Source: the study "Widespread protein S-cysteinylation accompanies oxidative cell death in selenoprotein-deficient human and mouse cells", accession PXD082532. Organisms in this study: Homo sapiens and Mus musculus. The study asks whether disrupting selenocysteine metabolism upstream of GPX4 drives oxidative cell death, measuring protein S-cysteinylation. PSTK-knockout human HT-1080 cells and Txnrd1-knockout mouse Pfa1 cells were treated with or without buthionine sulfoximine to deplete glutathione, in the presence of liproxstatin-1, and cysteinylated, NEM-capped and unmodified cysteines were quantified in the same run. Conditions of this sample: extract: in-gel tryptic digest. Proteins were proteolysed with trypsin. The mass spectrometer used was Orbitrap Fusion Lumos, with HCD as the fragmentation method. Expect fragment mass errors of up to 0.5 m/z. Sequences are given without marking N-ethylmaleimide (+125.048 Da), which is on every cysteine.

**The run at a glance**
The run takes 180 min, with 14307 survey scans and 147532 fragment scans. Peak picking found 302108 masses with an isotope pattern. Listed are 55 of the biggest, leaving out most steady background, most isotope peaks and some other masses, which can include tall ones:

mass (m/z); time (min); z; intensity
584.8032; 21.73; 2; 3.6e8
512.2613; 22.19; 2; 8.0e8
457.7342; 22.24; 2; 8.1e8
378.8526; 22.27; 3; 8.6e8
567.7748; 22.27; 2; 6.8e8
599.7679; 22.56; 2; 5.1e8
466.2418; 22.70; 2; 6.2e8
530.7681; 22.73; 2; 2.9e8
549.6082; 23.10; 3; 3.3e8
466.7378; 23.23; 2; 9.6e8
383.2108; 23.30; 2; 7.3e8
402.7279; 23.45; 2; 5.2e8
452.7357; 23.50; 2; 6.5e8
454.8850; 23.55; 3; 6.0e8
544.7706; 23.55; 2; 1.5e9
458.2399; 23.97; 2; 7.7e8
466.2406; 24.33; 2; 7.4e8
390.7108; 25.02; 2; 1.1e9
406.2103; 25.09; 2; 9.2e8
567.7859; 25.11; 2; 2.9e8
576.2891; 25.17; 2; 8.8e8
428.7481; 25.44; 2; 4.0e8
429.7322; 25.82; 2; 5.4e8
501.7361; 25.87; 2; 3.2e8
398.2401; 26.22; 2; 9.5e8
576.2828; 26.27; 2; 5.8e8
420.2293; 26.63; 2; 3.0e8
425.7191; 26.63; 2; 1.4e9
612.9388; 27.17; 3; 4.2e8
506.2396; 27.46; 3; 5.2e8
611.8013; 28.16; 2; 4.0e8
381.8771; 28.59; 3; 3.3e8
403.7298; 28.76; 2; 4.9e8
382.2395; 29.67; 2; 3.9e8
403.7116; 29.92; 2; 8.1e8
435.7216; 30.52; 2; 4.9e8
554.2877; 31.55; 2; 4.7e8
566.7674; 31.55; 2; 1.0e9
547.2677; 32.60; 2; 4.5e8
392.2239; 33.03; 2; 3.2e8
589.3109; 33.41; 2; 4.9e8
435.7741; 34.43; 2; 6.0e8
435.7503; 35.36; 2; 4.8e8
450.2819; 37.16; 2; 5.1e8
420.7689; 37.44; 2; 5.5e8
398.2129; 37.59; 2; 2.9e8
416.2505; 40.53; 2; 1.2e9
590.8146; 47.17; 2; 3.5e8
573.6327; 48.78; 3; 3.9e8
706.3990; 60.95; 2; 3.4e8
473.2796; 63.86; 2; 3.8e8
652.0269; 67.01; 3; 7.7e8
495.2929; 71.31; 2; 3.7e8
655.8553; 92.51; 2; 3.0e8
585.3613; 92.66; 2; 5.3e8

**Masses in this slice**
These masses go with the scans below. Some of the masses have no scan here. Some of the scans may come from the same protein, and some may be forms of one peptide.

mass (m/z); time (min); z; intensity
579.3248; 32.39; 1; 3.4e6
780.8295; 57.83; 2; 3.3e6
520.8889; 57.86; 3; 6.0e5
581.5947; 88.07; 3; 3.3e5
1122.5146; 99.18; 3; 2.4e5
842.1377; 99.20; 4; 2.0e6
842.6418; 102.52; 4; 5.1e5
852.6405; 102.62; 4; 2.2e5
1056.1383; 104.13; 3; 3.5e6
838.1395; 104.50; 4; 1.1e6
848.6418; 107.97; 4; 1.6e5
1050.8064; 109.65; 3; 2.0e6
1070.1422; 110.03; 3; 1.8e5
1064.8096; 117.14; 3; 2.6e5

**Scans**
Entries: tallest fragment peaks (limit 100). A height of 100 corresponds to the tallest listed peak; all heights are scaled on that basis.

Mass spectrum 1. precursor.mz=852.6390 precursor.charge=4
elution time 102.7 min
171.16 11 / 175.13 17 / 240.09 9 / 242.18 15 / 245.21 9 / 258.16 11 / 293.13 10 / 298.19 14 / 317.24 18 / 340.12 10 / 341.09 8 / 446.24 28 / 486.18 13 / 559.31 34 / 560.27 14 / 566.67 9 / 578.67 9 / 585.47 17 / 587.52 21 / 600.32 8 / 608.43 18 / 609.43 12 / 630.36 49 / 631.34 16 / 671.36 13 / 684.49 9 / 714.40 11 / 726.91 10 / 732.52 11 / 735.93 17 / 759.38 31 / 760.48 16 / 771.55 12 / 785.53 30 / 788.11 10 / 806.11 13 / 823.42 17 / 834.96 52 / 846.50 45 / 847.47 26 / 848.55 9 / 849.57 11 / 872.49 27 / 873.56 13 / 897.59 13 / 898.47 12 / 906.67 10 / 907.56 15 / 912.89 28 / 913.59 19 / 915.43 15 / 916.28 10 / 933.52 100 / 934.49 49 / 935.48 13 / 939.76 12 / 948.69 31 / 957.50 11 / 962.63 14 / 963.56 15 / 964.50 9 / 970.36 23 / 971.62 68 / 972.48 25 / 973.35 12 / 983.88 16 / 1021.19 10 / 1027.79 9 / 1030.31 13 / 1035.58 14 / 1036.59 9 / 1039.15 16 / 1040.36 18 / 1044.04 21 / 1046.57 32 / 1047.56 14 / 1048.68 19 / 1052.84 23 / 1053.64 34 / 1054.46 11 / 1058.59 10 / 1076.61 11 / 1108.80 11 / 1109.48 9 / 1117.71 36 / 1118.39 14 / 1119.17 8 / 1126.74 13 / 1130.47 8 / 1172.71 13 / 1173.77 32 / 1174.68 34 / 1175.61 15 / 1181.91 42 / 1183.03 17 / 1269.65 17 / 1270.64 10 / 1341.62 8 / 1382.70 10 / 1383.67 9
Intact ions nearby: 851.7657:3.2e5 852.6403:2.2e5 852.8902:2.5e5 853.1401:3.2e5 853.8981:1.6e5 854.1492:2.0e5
Top hit: [Acetyl]-AKVDEFPLCGHM[Oxidation]VSDEYEQLSSEALEAAR (confidence 90%)
Source protein: Large ribosomal subunit protein uL16 (RPL10, P27635, Homo sapiens) (or a close relative)
Labelled peaks:
| m/z | ion |
|---|---|
| 171.16 | b3++ |
| 175.13 | y1 |
| 242.18 | b2 |
| 293.13 | b5++ |
| 317.24 | y3 |
| 446.24 | y4 |
| 559.31 | y5 |
| 560.27 | y5 isotope |
| 630.36 | y6 |
| 631.34 | y6 isotope |
| 714.40 | b6-H2O |
| 759.38 | y7 |
| 760.48 | y7 isotope |
| 806.11 | b13++ |
| 846.50 | y8 |
| 847.47 | y8 isotope |
| 849.57 | b14++ |
| 915.43 | y9-H2O |
| 916.28 | y9-H2O isotope |
| 933.52 | y9 |
| 934.49 | y9 isotope |
| 948.69 | y17++ |
| 971.62 | b16++ |
| 1046.57 | y10 |
| 1047.56 | y10 isotope |
| 1117.71 | b18++ |
| 1174.68 | y11 |
| 1175.61 | y11 isotope |
| 1181.91 | b19++ |

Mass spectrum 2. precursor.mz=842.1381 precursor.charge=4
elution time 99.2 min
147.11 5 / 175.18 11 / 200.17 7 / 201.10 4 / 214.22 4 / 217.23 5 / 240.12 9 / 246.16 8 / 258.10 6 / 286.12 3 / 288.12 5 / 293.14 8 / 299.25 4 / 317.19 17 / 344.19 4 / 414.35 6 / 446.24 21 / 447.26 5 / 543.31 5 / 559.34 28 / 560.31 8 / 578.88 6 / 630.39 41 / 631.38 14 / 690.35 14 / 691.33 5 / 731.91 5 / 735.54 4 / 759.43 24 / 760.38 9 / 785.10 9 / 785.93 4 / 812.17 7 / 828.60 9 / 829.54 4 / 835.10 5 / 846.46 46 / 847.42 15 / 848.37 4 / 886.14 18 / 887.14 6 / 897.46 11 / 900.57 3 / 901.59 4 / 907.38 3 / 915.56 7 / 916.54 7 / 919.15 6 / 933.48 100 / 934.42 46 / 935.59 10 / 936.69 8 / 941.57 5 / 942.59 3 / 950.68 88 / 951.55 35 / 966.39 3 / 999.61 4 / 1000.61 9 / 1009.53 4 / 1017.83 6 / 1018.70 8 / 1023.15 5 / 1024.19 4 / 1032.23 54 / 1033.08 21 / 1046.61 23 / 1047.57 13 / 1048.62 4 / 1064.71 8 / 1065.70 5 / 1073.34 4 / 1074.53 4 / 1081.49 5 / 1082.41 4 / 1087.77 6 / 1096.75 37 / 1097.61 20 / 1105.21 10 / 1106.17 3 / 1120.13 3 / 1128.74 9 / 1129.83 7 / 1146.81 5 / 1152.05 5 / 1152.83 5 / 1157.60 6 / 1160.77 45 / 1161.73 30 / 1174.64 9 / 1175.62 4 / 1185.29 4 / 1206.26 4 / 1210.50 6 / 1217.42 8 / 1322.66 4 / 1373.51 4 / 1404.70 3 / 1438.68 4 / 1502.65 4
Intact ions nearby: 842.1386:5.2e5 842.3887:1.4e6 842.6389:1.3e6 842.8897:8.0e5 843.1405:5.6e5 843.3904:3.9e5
Relative to scan 1, the neutral mass is about 42.00 Da lighter. Recurring here: scan 1's y4, y5, y6, y7, y8, y9, y10 and y11. Moved by the same mass, divided by the ion's charge: that scan's b2 to 200.17, b13++ to 785.10, b14++ to 828.60, b16++ to 950.68, b18++ to 1096.75.
Top hit: AKVDEFPLCGHM[Oxidation]VSDEYEQLSSEALEAAR (confidence 99%)
Source protein: Large ribosomal subunit protein uL16 (RPL10, P27635, Homo sapiens) (or a close relative)
Labelled peaks:
| m/z | ion |
|---|---|
| 175.18 | y1 |
| 200.17 | b2 |
| 246.16 | y2 |
| 317.19 | y3 |
| 414.35 | b4 |
| 446.24 | y4 |
| 447.26 | y4 isotope |
| 543.31 | b5 |
| 559.34 | y5 |
| 560.31 | y5 isotope |
| 630.39 | y6 |
| 631.38 | y6 isotope |
| 690.35 | b6 |
| 691.33 | b6 isotope |
| 759.43 | y7 |
| 760.38 | y7 isotope |
| 785.10 | b13++ |
| 828.60 | b14++ |
| 846.46 | y8 |
| 847.42 | y8 isotope |
| 886.14 | b15++ |
| 900.57 | b8 |
| 915.56 | y9-H2O |
| 933.48 | y9 |
| 934.42 | y9 isotope |
| 950.68 | b16++ |
| 1032.23 | b17++ |
| 1046.61 | y10 |
| 1047.57 | y10 isotope |
| 1064.71 | b28+++ |
| 1096.75 | b18++ |
| 1160.77 | b19++ |
| 1174.64 | y11 |
| 1175.62 | y11 isotope |
| 1322.66 | b11 |

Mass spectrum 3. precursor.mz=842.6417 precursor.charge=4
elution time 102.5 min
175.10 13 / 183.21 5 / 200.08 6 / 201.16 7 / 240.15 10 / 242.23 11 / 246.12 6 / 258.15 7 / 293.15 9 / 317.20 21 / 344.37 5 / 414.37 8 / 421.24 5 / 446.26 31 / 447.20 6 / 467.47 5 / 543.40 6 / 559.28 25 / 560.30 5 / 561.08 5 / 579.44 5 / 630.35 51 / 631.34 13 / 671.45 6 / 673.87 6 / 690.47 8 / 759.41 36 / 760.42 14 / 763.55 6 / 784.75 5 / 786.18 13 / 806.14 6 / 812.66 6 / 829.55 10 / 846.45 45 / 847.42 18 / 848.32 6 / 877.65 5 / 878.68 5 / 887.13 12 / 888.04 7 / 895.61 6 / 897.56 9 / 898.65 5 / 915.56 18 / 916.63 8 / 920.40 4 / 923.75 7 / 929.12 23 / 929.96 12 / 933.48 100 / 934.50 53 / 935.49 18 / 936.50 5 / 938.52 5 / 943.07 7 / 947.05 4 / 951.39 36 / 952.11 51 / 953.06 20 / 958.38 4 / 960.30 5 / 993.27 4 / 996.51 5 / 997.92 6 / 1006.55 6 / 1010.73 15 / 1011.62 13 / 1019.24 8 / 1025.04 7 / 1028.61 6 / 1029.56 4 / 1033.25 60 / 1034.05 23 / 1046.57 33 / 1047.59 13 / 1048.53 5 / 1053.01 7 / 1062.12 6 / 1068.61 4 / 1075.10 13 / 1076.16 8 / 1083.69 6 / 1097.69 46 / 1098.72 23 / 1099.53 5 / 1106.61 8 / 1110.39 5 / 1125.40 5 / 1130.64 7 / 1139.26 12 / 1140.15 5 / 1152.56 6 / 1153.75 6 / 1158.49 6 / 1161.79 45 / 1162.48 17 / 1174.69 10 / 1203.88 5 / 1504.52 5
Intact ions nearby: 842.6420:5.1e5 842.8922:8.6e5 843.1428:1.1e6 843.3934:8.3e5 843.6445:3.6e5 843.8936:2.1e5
Top hit: AKVDEFPLCGHM[Oxidation]VSDEYEQLSSEALEAAR isolated at M+2 (confidence 99%)
Source protein: Large ribosomal subunit protein uL16 (RPL10, P27635, Homo sapiens) (or a close relative)
Labelled peaks:
| m/z | ion |
|---|---|
| 175.10 | y1 |
| 183.21 | b2-NH3 |
| 200.08 | b2 |
| 246.12 | y2 |
| 317.20 | y3 |
| 414.37 | b4 |
| 446.26 | y4 |
| 447.20 | y4 isotope |
| 543.40 | b5 |
| 559.28 | y5 |
| 560.30 | y5 isotope |
| 630.35 | y6 |
| 631.34 | y6 isotope |
| 690.47 | b6 |
| 759.41 | y7 |
| 760.42 | y7 isotope |
| 846.45 | y8 |
| 847.42 | y8 isotope |
| 915.56 | y9-H2O |
| 916.63 | y9-H2O isotope |
| 933.48 | y9 |
| 934.50 | y9 isotope |
| 1028.61 | y10-H2O |
| 1046.57 | y10 |
| 1047.59 | y10 isotope |
| 1174.69 | y11 |

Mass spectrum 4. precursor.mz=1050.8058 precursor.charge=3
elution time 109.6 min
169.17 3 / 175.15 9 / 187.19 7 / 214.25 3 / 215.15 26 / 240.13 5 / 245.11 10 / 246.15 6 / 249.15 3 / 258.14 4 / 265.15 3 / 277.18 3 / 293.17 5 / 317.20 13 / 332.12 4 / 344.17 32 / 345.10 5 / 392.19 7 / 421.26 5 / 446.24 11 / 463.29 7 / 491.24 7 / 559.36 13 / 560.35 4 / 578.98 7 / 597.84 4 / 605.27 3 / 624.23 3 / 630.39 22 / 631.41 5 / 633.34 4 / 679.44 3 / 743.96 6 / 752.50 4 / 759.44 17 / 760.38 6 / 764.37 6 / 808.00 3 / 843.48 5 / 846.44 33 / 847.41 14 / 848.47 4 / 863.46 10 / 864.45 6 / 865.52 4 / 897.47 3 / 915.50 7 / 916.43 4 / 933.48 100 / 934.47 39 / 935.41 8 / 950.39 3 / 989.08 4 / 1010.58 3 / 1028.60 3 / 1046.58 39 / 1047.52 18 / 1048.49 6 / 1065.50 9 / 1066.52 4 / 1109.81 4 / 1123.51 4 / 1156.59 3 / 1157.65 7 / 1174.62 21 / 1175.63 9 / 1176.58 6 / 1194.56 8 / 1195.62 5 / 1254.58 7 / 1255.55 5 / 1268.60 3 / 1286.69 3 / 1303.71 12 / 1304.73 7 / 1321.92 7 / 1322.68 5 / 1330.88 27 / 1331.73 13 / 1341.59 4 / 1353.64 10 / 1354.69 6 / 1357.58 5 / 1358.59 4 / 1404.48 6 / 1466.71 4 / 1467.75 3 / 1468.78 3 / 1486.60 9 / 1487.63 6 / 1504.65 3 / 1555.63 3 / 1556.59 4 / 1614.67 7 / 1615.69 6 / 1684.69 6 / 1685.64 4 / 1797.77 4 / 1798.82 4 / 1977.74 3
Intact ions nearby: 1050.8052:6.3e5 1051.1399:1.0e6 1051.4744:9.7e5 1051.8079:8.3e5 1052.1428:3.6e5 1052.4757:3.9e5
Compared with scan 2, this peptide measures about 215.13 Da lighter. Shared peaks include scan 2's y4, y5, y6, y7, y8, y9, y10 and y11. Shifted by that mass, divided by the ion's charge: that scan's b18++ to 989.08 (b16++ here).
Top hit: VDEFPLCGHMVSDEYEQLSSEALEAAR (confidence 99%)
Source protein: Large ribosomal subunit protein uL16 (RPL10, P27635, Homo sapiens) (or a close relative)
Labelled peaks:
| m/z | ion |
|---|---|
| 175.15 | y1 |
| 187.19 | a2 |
| 215.15 | b2 |
| 317.20 | y3 |
| 344.17 | b3 |
| 446.24 | y4 |
| 463.29 | a4 |
| 491.24 | b4 |
| 559.36 | y5 |
| 630.39 | y6 |
| 631.41 | y6 isotope |
| 759.44 | y7 |
| 760.38 | y7 isotope |
| 846.44 | y8 |
| 847.41 | y8 isotope |
| 933.48 | y9 |
| 934.47 | y9 isotope |
| 989.08 | b16++ |
| 1028.60 | y10-H2O |
| 1046.58 | y10 |
| 1047.52 | y10 isotope |
| 1123.51 | b9 |
| 1156.59 | y11-H2O |
| 1157.65 | y11-NH3 |
| 1174.62 | y11 |
| 1175.63 | y11 isotope |
| 1254.58 | b10 |
| 1255.55 | b10 isotope |
| 1286.69 | y12-NH3 |
| 1303.71 | y12 |
| 1304.73 | y12 isotope |
| 1330.88 | y23++ |
| 1353.64 | b11 |
| 1354.69 | b11 isotope |
| 1466.71 | y13 |
| 1467.75 | y13 isotope |
| 1555.63 | b13 |
| 1684.69 | b14 |
| 1685.64 | b14 isotope |
| 1797.77 | y16 |
| 1798.82 | y16 isotope |

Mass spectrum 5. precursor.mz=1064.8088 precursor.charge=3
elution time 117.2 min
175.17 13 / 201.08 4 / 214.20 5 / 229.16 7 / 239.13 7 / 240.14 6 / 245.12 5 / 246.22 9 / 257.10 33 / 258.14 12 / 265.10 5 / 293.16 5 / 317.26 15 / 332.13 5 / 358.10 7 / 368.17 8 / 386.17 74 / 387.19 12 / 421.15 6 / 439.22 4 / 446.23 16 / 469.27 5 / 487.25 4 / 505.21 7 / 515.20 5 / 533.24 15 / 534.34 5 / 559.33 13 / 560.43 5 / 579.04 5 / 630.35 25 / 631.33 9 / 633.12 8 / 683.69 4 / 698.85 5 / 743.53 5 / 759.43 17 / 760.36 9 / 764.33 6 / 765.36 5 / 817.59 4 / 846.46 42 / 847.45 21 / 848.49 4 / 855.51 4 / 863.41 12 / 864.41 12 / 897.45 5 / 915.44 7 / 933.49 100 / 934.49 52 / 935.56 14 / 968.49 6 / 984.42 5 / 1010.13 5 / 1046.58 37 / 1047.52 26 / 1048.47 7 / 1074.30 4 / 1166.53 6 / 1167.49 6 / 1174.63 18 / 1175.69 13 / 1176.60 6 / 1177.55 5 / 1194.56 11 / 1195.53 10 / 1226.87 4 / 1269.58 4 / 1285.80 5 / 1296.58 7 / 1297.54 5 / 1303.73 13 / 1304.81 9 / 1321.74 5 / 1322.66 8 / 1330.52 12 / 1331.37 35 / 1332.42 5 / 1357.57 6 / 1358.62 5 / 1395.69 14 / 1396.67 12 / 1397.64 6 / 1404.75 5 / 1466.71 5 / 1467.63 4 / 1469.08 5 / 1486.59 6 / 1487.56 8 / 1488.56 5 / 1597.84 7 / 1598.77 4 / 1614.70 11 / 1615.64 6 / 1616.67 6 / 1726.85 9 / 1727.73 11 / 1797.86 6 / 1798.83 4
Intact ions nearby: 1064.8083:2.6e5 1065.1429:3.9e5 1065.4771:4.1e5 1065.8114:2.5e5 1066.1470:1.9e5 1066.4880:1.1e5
Compared with scan 4, this peptide measures about 42.01 Da heavier. Shared peaks include that scan's y8, y9, y10, y11, y12, y13, y16 and y23++. Shifted by that mass: that scan's b2 to 257.10, b3 to 386.17, b4 to 533.24, b10 to 1296.58, b11 to 1395.69.
Top hit: [Acetyl]-VDEFPLCGHMVSDEYEQLSSEALEAAR (confidence 75%); else none of these (confidence 25%)
Source protein: Large ribosomal subunit protein uL16 (RPL10, P27635, Homo sapiens) (or a close relative), if the peptide is right
Labelled peaks:
| m/z | ion |
|---|---|
| 175.17 | y1 |
| 239.13 | b2-H2O |
| 246.22 | y2 |
| 257.10 | b2 |
| 317.26 | y3 |
| 358.10 | a3 |
| 368.17 | b3-H2O |
| 386.17 | b3 |
| 387.19 | b3 isotope |
| 446.23 | y4 |
| 505.21 | a4 |
| 515.20 | b4-H2O |
| 533.24 | b4 |
| 534.34 | b4 isotope |
| 559.33 | y5 |
| 560.43 | y5 isotope |
| 630.35 | y6 or b5 |
| 743.53 | b6 |
| 759.43 | y7 |
| 760.36 | y7 isotope |
| 846.46 | y8 |
| 847.45 | y8 isotope |
| 915.44 | y9-H2O |
| 933.49 | y9 |
| 934.49 | y9 isotope |
| 1010.13 | b16++ |
| 1046.58 | y10 |
| 1047.52 | y10 isotope |
| 1174.63 | y11 |
| 1175.69 | y11 isotope |
| 1296.58 | b10 |
| 1297.54 | b10 isotope |
| 1303.73 | y12 |
| 1304.81 | y12 isotope |
| 1330.52 | y23++ |
| 1395.69 | b11 |
| 1396.67 | b11 isotope |
| 1466.71 | y13 |
| 1467.63 | y13 isotope |
| 1726.85 | b14 |
| 1727.73 | b14 isotope |
| 1797.86 | y16 |
| 1798.83 | y16 isotope |

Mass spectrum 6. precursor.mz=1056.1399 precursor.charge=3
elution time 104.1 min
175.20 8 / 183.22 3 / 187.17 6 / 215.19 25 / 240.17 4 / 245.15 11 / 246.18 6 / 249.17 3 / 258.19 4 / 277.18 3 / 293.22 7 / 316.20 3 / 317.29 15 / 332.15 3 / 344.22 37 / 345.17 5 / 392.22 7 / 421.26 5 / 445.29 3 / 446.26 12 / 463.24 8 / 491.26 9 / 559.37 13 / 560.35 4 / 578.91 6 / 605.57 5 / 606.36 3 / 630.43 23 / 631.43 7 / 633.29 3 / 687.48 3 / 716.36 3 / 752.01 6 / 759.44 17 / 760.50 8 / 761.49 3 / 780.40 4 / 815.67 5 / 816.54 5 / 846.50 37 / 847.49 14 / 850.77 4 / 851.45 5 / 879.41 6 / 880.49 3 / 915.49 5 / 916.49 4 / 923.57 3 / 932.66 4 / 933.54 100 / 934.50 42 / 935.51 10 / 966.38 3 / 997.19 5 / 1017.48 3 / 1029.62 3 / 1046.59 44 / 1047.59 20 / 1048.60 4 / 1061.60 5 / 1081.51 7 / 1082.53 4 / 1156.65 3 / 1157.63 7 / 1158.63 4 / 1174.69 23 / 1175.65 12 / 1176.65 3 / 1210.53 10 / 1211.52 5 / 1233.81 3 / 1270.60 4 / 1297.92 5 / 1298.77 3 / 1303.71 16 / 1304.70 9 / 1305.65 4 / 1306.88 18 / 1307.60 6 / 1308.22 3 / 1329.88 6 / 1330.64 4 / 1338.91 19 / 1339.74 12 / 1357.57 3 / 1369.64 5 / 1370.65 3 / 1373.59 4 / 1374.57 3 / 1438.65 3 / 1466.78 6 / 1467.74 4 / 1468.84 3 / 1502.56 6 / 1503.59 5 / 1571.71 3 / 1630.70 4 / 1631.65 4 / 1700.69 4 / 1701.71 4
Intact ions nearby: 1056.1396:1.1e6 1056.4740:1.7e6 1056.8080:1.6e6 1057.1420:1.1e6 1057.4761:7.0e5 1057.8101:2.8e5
Against scan 4, the neutral mass is about 16.00 Da heavier. Shared peaks include scan 4's y6, y7, y8, y9, y10, y11, y12 and y13. Shifted by that mass, divided by the ion's charge: that scan's b10 to 1270.60, b11 to 1369.64, b13 to 1571.71, b14 to 1700.69, y23++ to 1338.91.
Top hit: VDEFPLCGHM[Oxidation]VSDEYEQLSSEALEAAR (confidence 99%)
Source protein: Large ribosomal subunit protein uL16 (RPL10, P27635, Homo sapiens) (or a close relative)
Labelled peaks:
| m/z | ion |
|---|---|
| 175.20 | y1 |
| 187.17 | a2 |
| 215.19 | b2 |
| 316.20 | a3 |
| 317.29 | y3 |
| 344.22 | b3 |
| 446.26 | y4 |
| 463.24 | a4 |
| 491.26 | b4 |
| 559.37 | y5 |
| 630.43 | y6 |
| 631.43 | y6 isotope |
| 759.44 | y7 |
| 760.50 | y7 isotope |
| 846.50 | y8 |
| 847.49 | y8 isotope |
| 915.49 | y9-H2O |
| 933.54 | y9 |
| 934.50 | y9 isotope |
| 1029.62 | y10-NH3 |
| 1046.59 | y10 |
| 1047.59 | y10 isotope |
| 1156.65 | y11-H2O |
| 1157.63 | y11-NH3 |
| 1158.63 | y11-NH3 isotope |
| 1174.69 | y11 |
| 1175.65 | y11 isotope |
| 1233.81 | y21++ |
| 1270.60 | b10 |
| 1303.71 | y12 |
| 1338.91 | y23++ |
| 1369.64 | b11 |
| 1370.65 | b11 isotope |
| 1438.65 | b12-H2O |
| 1466.78 | y13 |
| 1571.71 | b13 |
| 1700.69 | b14 |
| 1701.71 | b14 isotope |

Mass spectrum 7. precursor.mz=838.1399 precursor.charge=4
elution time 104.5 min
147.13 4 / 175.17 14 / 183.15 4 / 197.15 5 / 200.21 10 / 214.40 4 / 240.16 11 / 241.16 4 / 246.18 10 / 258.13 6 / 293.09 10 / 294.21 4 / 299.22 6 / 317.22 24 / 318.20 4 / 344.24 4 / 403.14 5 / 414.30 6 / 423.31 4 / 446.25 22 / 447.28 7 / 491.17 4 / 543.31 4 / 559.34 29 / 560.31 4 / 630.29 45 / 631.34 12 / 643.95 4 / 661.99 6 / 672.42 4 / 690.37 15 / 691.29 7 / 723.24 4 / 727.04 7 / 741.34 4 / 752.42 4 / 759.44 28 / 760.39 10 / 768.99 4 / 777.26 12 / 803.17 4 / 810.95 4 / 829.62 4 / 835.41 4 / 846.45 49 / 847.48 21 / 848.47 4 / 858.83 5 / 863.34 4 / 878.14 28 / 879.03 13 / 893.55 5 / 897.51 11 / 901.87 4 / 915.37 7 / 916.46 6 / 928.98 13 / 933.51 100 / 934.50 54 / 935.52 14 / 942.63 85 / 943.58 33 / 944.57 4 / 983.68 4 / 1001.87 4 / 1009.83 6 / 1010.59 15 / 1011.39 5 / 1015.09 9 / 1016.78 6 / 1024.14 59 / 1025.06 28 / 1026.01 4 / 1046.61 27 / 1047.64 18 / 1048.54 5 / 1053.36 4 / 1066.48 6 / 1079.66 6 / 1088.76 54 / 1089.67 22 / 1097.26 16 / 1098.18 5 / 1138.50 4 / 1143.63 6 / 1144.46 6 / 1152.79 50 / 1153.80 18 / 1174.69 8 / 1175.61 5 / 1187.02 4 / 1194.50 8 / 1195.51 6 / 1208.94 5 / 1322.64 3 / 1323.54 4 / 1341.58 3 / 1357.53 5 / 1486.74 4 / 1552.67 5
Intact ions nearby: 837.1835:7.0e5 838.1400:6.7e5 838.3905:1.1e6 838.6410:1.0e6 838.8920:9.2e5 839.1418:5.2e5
Relative to scan 2, this peptide measures about 15.99 Da lighter. Recurring here: scan 2's y4, y5, y6, y7, y8, y9, y10 and y11. Shifted by that mass, divided by the ion's charge: scan 2's b13++ to 777.26, b15++ to 878.14, b16++ to 942.63, b17++ to 1024.14, b18++ to 1088.76.
Top hit: AKVDEFPLCGHMVSDEYEQLSSEALEAAR (confidence 99%)
Source protein: Large ribosomal subunit protein uL16 (RPL10, P27635, Homo sapiens) (or a close relative)
Labelled peaks:
| m/z | ion |
|---|---|
| 175.17 | y1 |
| 183.15 | b2-NH3 |
| 200.21 | b2 |
| 246.18 | y2 |
| 317.22 | y3 |
| 414.30 | b4 |
| 446.25 | y4 |
| 447.28 | y4 isotope |
| 543.31 | b5 |
| 559.34 | y5 |
| 560.31 | y5 isotope |
| 630.29 | y6 |
| 631.34 | y6 isotope |
| 672.42 | b6-H2O |
| 690.37 | b6 |
| 691.29 | b6 isotope |
| 759.44 | y7 |
| 760.39 | y7 isotope |
| 777.26 | b13++ |
| 846.45 | y8 |
| 847.48 | y8 isotope |
| 878.14 | b15++ |
| 933.51 | y9 |
| 934.50 | y9 isotope |
| 942.63 | b16++ |
| 1024.14 | b17++ |
| 1046.61 | y10 |
| 1047.64 | y10 isotope |
| 1088.76 | b18++ |
| 1152.79 | b19++ |
| 1174.69 | y11 |
| 1175.61 | y11 isotope |
| 1322.64 | b11 |

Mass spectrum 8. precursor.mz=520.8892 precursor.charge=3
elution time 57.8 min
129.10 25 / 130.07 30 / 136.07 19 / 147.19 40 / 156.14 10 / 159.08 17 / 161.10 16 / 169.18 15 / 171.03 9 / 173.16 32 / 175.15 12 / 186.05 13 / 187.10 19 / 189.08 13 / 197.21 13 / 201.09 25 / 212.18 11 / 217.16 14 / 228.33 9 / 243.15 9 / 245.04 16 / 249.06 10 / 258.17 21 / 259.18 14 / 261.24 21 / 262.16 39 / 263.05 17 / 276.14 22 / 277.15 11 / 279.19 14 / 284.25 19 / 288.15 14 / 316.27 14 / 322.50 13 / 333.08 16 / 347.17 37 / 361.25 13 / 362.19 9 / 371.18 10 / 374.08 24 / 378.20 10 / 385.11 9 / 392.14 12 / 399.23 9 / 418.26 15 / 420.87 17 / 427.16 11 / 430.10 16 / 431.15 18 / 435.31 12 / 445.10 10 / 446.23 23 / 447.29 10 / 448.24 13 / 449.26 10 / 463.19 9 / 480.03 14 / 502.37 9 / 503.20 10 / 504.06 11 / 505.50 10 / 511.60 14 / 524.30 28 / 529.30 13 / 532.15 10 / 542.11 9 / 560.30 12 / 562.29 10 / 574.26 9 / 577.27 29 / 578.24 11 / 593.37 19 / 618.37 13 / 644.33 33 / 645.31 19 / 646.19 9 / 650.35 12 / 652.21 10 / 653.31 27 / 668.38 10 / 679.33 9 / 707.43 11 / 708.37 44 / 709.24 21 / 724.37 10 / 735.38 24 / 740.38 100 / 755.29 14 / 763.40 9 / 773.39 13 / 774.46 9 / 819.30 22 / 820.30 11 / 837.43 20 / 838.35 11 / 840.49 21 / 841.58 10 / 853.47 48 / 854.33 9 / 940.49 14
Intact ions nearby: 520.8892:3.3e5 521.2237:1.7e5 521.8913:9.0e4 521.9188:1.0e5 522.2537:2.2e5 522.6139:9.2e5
Top hit: FNADEFEDM[Oxidation]VAEK (confidence 99%)
Source protein: Large ribosomal subunit protein uL16 (RPL10, P27635, Homo sapiens)
Labelled peaks:
| m/z | ion |
|---|---|
| 129.10 | y1-H2O |
| 147.19 | y1 |
| 258.17 | y2-H2O |
| 262.16 | b2 |
| 276.14 | y2 |
| 347.17 | y3 |
| 427.16 | b7++ |
| 431.15 | b4-NH3 |
| 446.23 | y4 |
| 448.24 | b4 |
| 577.27 | b5 |
| 578.24 | b5 isotope |
| 593.37 | y5 |
| 650.35 | y11++ |
| 707.43 | y12++ |
| 708.37 | y6 |
| 709.24 | y6 isotope |
| 724.37 | b6 |
| 837.43 | y7 |
| 838.35 | y7 isotope |
| 853.47 | b7 |
| 854.33 | b7 isotope |

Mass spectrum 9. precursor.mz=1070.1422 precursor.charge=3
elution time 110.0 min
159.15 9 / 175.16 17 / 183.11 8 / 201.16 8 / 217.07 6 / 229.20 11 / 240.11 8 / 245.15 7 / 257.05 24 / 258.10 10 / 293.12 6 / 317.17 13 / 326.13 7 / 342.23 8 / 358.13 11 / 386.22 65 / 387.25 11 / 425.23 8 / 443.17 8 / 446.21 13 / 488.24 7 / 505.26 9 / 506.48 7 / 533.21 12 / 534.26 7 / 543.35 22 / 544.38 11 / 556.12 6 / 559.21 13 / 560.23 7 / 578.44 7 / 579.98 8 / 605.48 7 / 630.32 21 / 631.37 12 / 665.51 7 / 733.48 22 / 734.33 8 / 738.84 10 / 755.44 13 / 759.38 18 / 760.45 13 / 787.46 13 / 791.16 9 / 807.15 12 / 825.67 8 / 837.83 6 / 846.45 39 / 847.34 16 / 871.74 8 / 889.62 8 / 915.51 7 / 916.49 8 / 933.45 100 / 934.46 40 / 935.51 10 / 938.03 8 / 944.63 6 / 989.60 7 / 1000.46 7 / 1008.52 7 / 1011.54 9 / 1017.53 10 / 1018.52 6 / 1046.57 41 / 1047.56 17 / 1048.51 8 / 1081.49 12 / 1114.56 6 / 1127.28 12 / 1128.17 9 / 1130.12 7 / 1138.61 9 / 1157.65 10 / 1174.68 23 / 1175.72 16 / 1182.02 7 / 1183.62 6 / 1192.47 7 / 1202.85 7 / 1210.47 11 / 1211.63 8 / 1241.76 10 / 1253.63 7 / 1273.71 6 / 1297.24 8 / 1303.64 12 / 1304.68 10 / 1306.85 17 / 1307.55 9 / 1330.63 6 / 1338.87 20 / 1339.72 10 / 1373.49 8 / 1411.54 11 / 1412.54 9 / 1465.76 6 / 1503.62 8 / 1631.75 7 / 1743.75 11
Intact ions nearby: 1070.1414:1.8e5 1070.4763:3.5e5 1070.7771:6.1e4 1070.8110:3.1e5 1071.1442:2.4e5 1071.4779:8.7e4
Relative to scan 6, this peptide measures about 42.01 Da heavier. Shared peaks include scan 6's y5, y7, y8, y9, y10, y11, y12 and y23++. Moved by the same mass: scan 6's b2 to 257.05, b3 to 386.22, b4 to 533.21, b11 to 1411.54.
Top hit: [Acetyl]-VDEFPLCGHM[Oxidation]VSDEYEQLSSEALEAAR (confidence 75%); else none of these (confidence 25%)
Source protein: Large ribosomal subunit protein uL16 (RPL10, P27635, Homo sapiens) (or a close relative), if the peptide is right
Labelled peaks:
| m/z | ion |
|---|---|
| 159.15 | y3++ |
| 175.16 | y1 |
| 229.20 | a2 or y2-NH3 |
| 257.05 | b2 |
| 317.17 | y3 |
| 358.13 | a3 |
| 386.22 | b3 |
| 387.25 | b3 isotope |
| 446.21 | y4 |
| 505.26 | a4 |
| 533.21 | b4 |
| 559.21 | y5 |
| 630.32 | y6 or b5 |
| 759.38 | y7 |
| 846.45 | y8 |
| 847.34 | y8 isotope |
| 871.74 | b14++ |
| 915.51 | y9-H2O |
| 916.49 | y9-NH3 |
| 933.45 | y9 |
| 934.46 | y9 isotope |
| 1000.46 | a8 |
| 1046.57 | y10 |
| 1047.56 | y10 isotope |
| 1138.61 | b18++ |
| 1157.65 | y11-NH3 |
| 1174.68 | y11 |
| 1175.72 | y11 isotope |
| 1182.02 | b19++ |
| 1303.64 | y12 |
| 1304.68 | y12 isotope |
| 1338.87 | y23++ |
| 1411.54 | b11 |
| 1412.54 | b11 isotope |

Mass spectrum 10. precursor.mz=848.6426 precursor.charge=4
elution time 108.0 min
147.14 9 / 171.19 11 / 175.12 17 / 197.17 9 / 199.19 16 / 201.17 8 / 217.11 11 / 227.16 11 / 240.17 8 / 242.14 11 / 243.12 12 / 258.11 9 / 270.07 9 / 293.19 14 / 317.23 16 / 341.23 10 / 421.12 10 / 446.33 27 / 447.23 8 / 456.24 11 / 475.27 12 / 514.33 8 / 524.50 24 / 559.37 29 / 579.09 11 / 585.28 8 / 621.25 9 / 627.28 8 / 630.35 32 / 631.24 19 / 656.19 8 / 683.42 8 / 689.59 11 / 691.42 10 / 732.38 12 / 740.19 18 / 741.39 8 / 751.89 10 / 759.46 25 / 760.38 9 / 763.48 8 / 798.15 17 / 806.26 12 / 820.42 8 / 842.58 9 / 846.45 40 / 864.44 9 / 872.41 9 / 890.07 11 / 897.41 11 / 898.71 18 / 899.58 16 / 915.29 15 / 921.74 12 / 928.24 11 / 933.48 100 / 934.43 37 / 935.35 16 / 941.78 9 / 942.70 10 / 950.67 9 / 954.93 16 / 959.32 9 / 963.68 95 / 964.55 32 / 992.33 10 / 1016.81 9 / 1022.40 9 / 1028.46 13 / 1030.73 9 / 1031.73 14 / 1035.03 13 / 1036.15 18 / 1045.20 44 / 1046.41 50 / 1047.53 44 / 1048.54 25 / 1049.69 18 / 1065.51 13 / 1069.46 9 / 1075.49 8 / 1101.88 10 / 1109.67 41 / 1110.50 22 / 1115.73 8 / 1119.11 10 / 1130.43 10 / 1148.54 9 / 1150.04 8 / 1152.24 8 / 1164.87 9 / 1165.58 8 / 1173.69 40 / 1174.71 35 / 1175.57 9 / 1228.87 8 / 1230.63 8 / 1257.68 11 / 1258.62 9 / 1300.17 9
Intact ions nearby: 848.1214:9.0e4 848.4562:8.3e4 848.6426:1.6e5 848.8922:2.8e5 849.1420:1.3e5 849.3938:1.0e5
Relative to scan 1, this peptide measures about 15.99 Da lighter. Shared peaks include that scan's y3, y4, y5, y6, y7, y8, y9 and y10. Shifted by that mass, divided by the ion's charge: that scan's b16++ to 963.68, b18++ to 1109.67, b19++ to 1173.69.
Top hit: [Acetyl]-AKVDEFPLCGHMVSDEYEQLSSEALEAAR (confidence 75%); else none of these (confidence 25%)
Source protein: Large ribosomal subunit protein uL16 (RPL10, P27635, Homo sapiens) (or a close relative), if the peptide is right
Labelled peaks:
| m/z | ion |
|---|---|
| 171.19 | b3++ |
| 175.12 | y1 |
| 242.14 | b2 |
| 293.19 | b5++ |
| 317.23 | y3 |
| 341.23 | b3 |
| 446.33 | y4 |
| 447.23 | y4 isotope |
| 456.24 | b4 |
| 559.37 | y5 |
| 585.28 | b5 |
| 630.35 | y6 |
| 732.38 | b6 |
| 759.46 | y7 |
| 760.38 | y7 isotope |
| 846.45 | y8 |
| 933.48 | y9 |
| 934.43 | y9 isotope |
| 963.68 | b16++ |
| 1036.15 | b17-H2O++ |
| 1045.20 | b17++ |
| 1046.41 | y10 |
| 1109.67 | b18++ |
| 1173.69 | b19++ |

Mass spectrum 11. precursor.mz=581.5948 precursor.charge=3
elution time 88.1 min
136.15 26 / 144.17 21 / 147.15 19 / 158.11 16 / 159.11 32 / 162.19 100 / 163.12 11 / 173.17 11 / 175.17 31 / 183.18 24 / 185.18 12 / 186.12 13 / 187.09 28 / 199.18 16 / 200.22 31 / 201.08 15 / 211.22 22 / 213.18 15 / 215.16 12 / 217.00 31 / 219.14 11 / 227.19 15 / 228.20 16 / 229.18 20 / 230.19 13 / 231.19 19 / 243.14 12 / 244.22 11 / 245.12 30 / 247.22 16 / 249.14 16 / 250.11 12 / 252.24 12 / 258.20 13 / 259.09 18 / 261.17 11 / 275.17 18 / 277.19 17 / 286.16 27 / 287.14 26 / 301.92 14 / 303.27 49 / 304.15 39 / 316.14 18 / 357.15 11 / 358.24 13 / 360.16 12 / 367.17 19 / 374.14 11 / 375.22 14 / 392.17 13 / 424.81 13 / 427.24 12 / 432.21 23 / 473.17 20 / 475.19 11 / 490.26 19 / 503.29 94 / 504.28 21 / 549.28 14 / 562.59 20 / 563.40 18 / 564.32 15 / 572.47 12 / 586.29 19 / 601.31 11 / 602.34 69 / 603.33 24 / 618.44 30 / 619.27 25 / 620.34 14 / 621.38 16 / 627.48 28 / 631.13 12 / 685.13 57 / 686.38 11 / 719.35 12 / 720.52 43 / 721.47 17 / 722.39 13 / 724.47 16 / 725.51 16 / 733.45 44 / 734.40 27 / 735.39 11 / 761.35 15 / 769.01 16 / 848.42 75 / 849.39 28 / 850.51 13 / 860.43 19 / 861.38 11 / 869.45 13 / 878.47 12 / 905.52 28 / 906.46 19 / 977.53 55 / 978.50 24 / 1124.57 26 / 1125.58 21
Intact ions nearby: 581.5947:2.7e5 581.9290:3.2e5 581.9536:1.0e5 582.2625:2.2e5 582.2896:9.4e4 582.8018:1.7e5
Top hit: [Acetyl]-FNADEFEDMVAEKR (confidence 65%); else none of these (confidence 35%)
Source protein: Large ribosomal subunit protein uL16 (RPL10, P27635, Homo sapiens), if the peptide is right
Labelled peaks:
| m/z | ion |
|---|---|
| 158.11 | y1-NH3 |
| 162.19 | a1 |
| 175.17 | y1 |
| 303.27 | y2 |
| 357.15 | b3-H2O |
| 375.22 | b3 |
| 424.81 | y7++ |
| 432.21 | y3 |
| 473.17 | b4-NH3 |
| 490.26 | b4 |
| 503.29 | y4 |
| 504.28 | y4 isotope |
| 602.34 | y5 |
| 603.33 | y5 isotope |
| 618.44 | y10-H2O++ |
| 627.48 | y10++ |
| 685.13 | y11++ |
| 720.52 | y12++ |
| 733.45 | y6 |
| 734.40 | y6 isotope |
| 848.42 | y7 |
| 849.39 | y7 isotope |
| 977.53 | y8 |
| 978.50 | y8 isotope |
| 1124.57 | y9 |
| 1125.58 | y9 isotope |

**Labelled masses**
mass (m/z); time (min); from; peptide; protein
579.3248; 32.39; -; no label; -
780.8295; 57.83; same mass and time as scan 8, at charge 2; FNADEFEDM[Oxidation]VAEK; RPL10
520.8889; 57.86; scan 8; FNADEFEDM[Oxidation]VAEK; RPL10
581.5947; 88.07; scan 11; [Acetyl]-FNADEFEDMVAEKR (uncertain); RPL10, if the peptide is right
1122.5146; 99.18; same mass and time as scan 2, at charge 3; AKVDEFPLCGHM[Oxidation]VSDEYEQLSSEALEAAR; RPL10 (or a close relative)
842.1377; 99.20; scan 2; AKVDEFPLCGHM[Oxidation]VSDEYEQLSSEALEAAR; RPL10 (or a close relative)
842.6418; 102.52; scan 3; AKVDEFPLCGHM[Oxidation]VSDEYEQLSSEALEAAR isolated at M+2; RPL10 (or a close relative)
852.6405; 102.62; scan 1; [Acetyl]-AKVDEFPLCGHM[Oxidation]VSDEYEQLSSEALEAAR; RPL10 (or a close relative)
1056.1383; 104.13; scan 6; VDEFPLCGHM[Oxidation]VSDEYEQLSSEALEAAR; RPL10 (or a close relative)
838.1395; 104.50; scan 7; AKVDEFPLCGHMVSDEYEQLSSEALEAAR; RPL10 (or a close relative)
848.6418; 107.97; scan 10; [Acetyl]-AKVDEFPLCGHMVSDEYEQLSSEALEAAR (uncertain); RPL10 (or a close relative), if the peptide is right
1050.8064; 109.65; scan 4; VDEFPLCGHMVSDEYEQLSSEALEAAR; RPL10 (or a close relative)
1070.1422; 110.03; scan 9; [Acetyl]-VDEFPLCGHM[Oxidation]VSDEYEQLSSEALEAAR (uncertain); RPL10 (or a close relative), if the peptide is right
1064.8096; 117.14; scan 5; [Acetyl]-VDEFPLCGHMVSDEYEQLSSEALEAAR (uncertain); RPL10 (or a close relative), if the peptide is right

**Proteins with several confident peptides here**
- Scans 1, 2, 3, 4, 6, 7 and 8: 3 peptides of Large ribosomal subunit protein uL16 (RPL10, P27635, Homo sapiens). These scans cover residues 41-69 and 176-188 of its 214 residues. 2 of the peptides could also come from a close relative. Scans 5, 9, 10 and 11 may belong here too.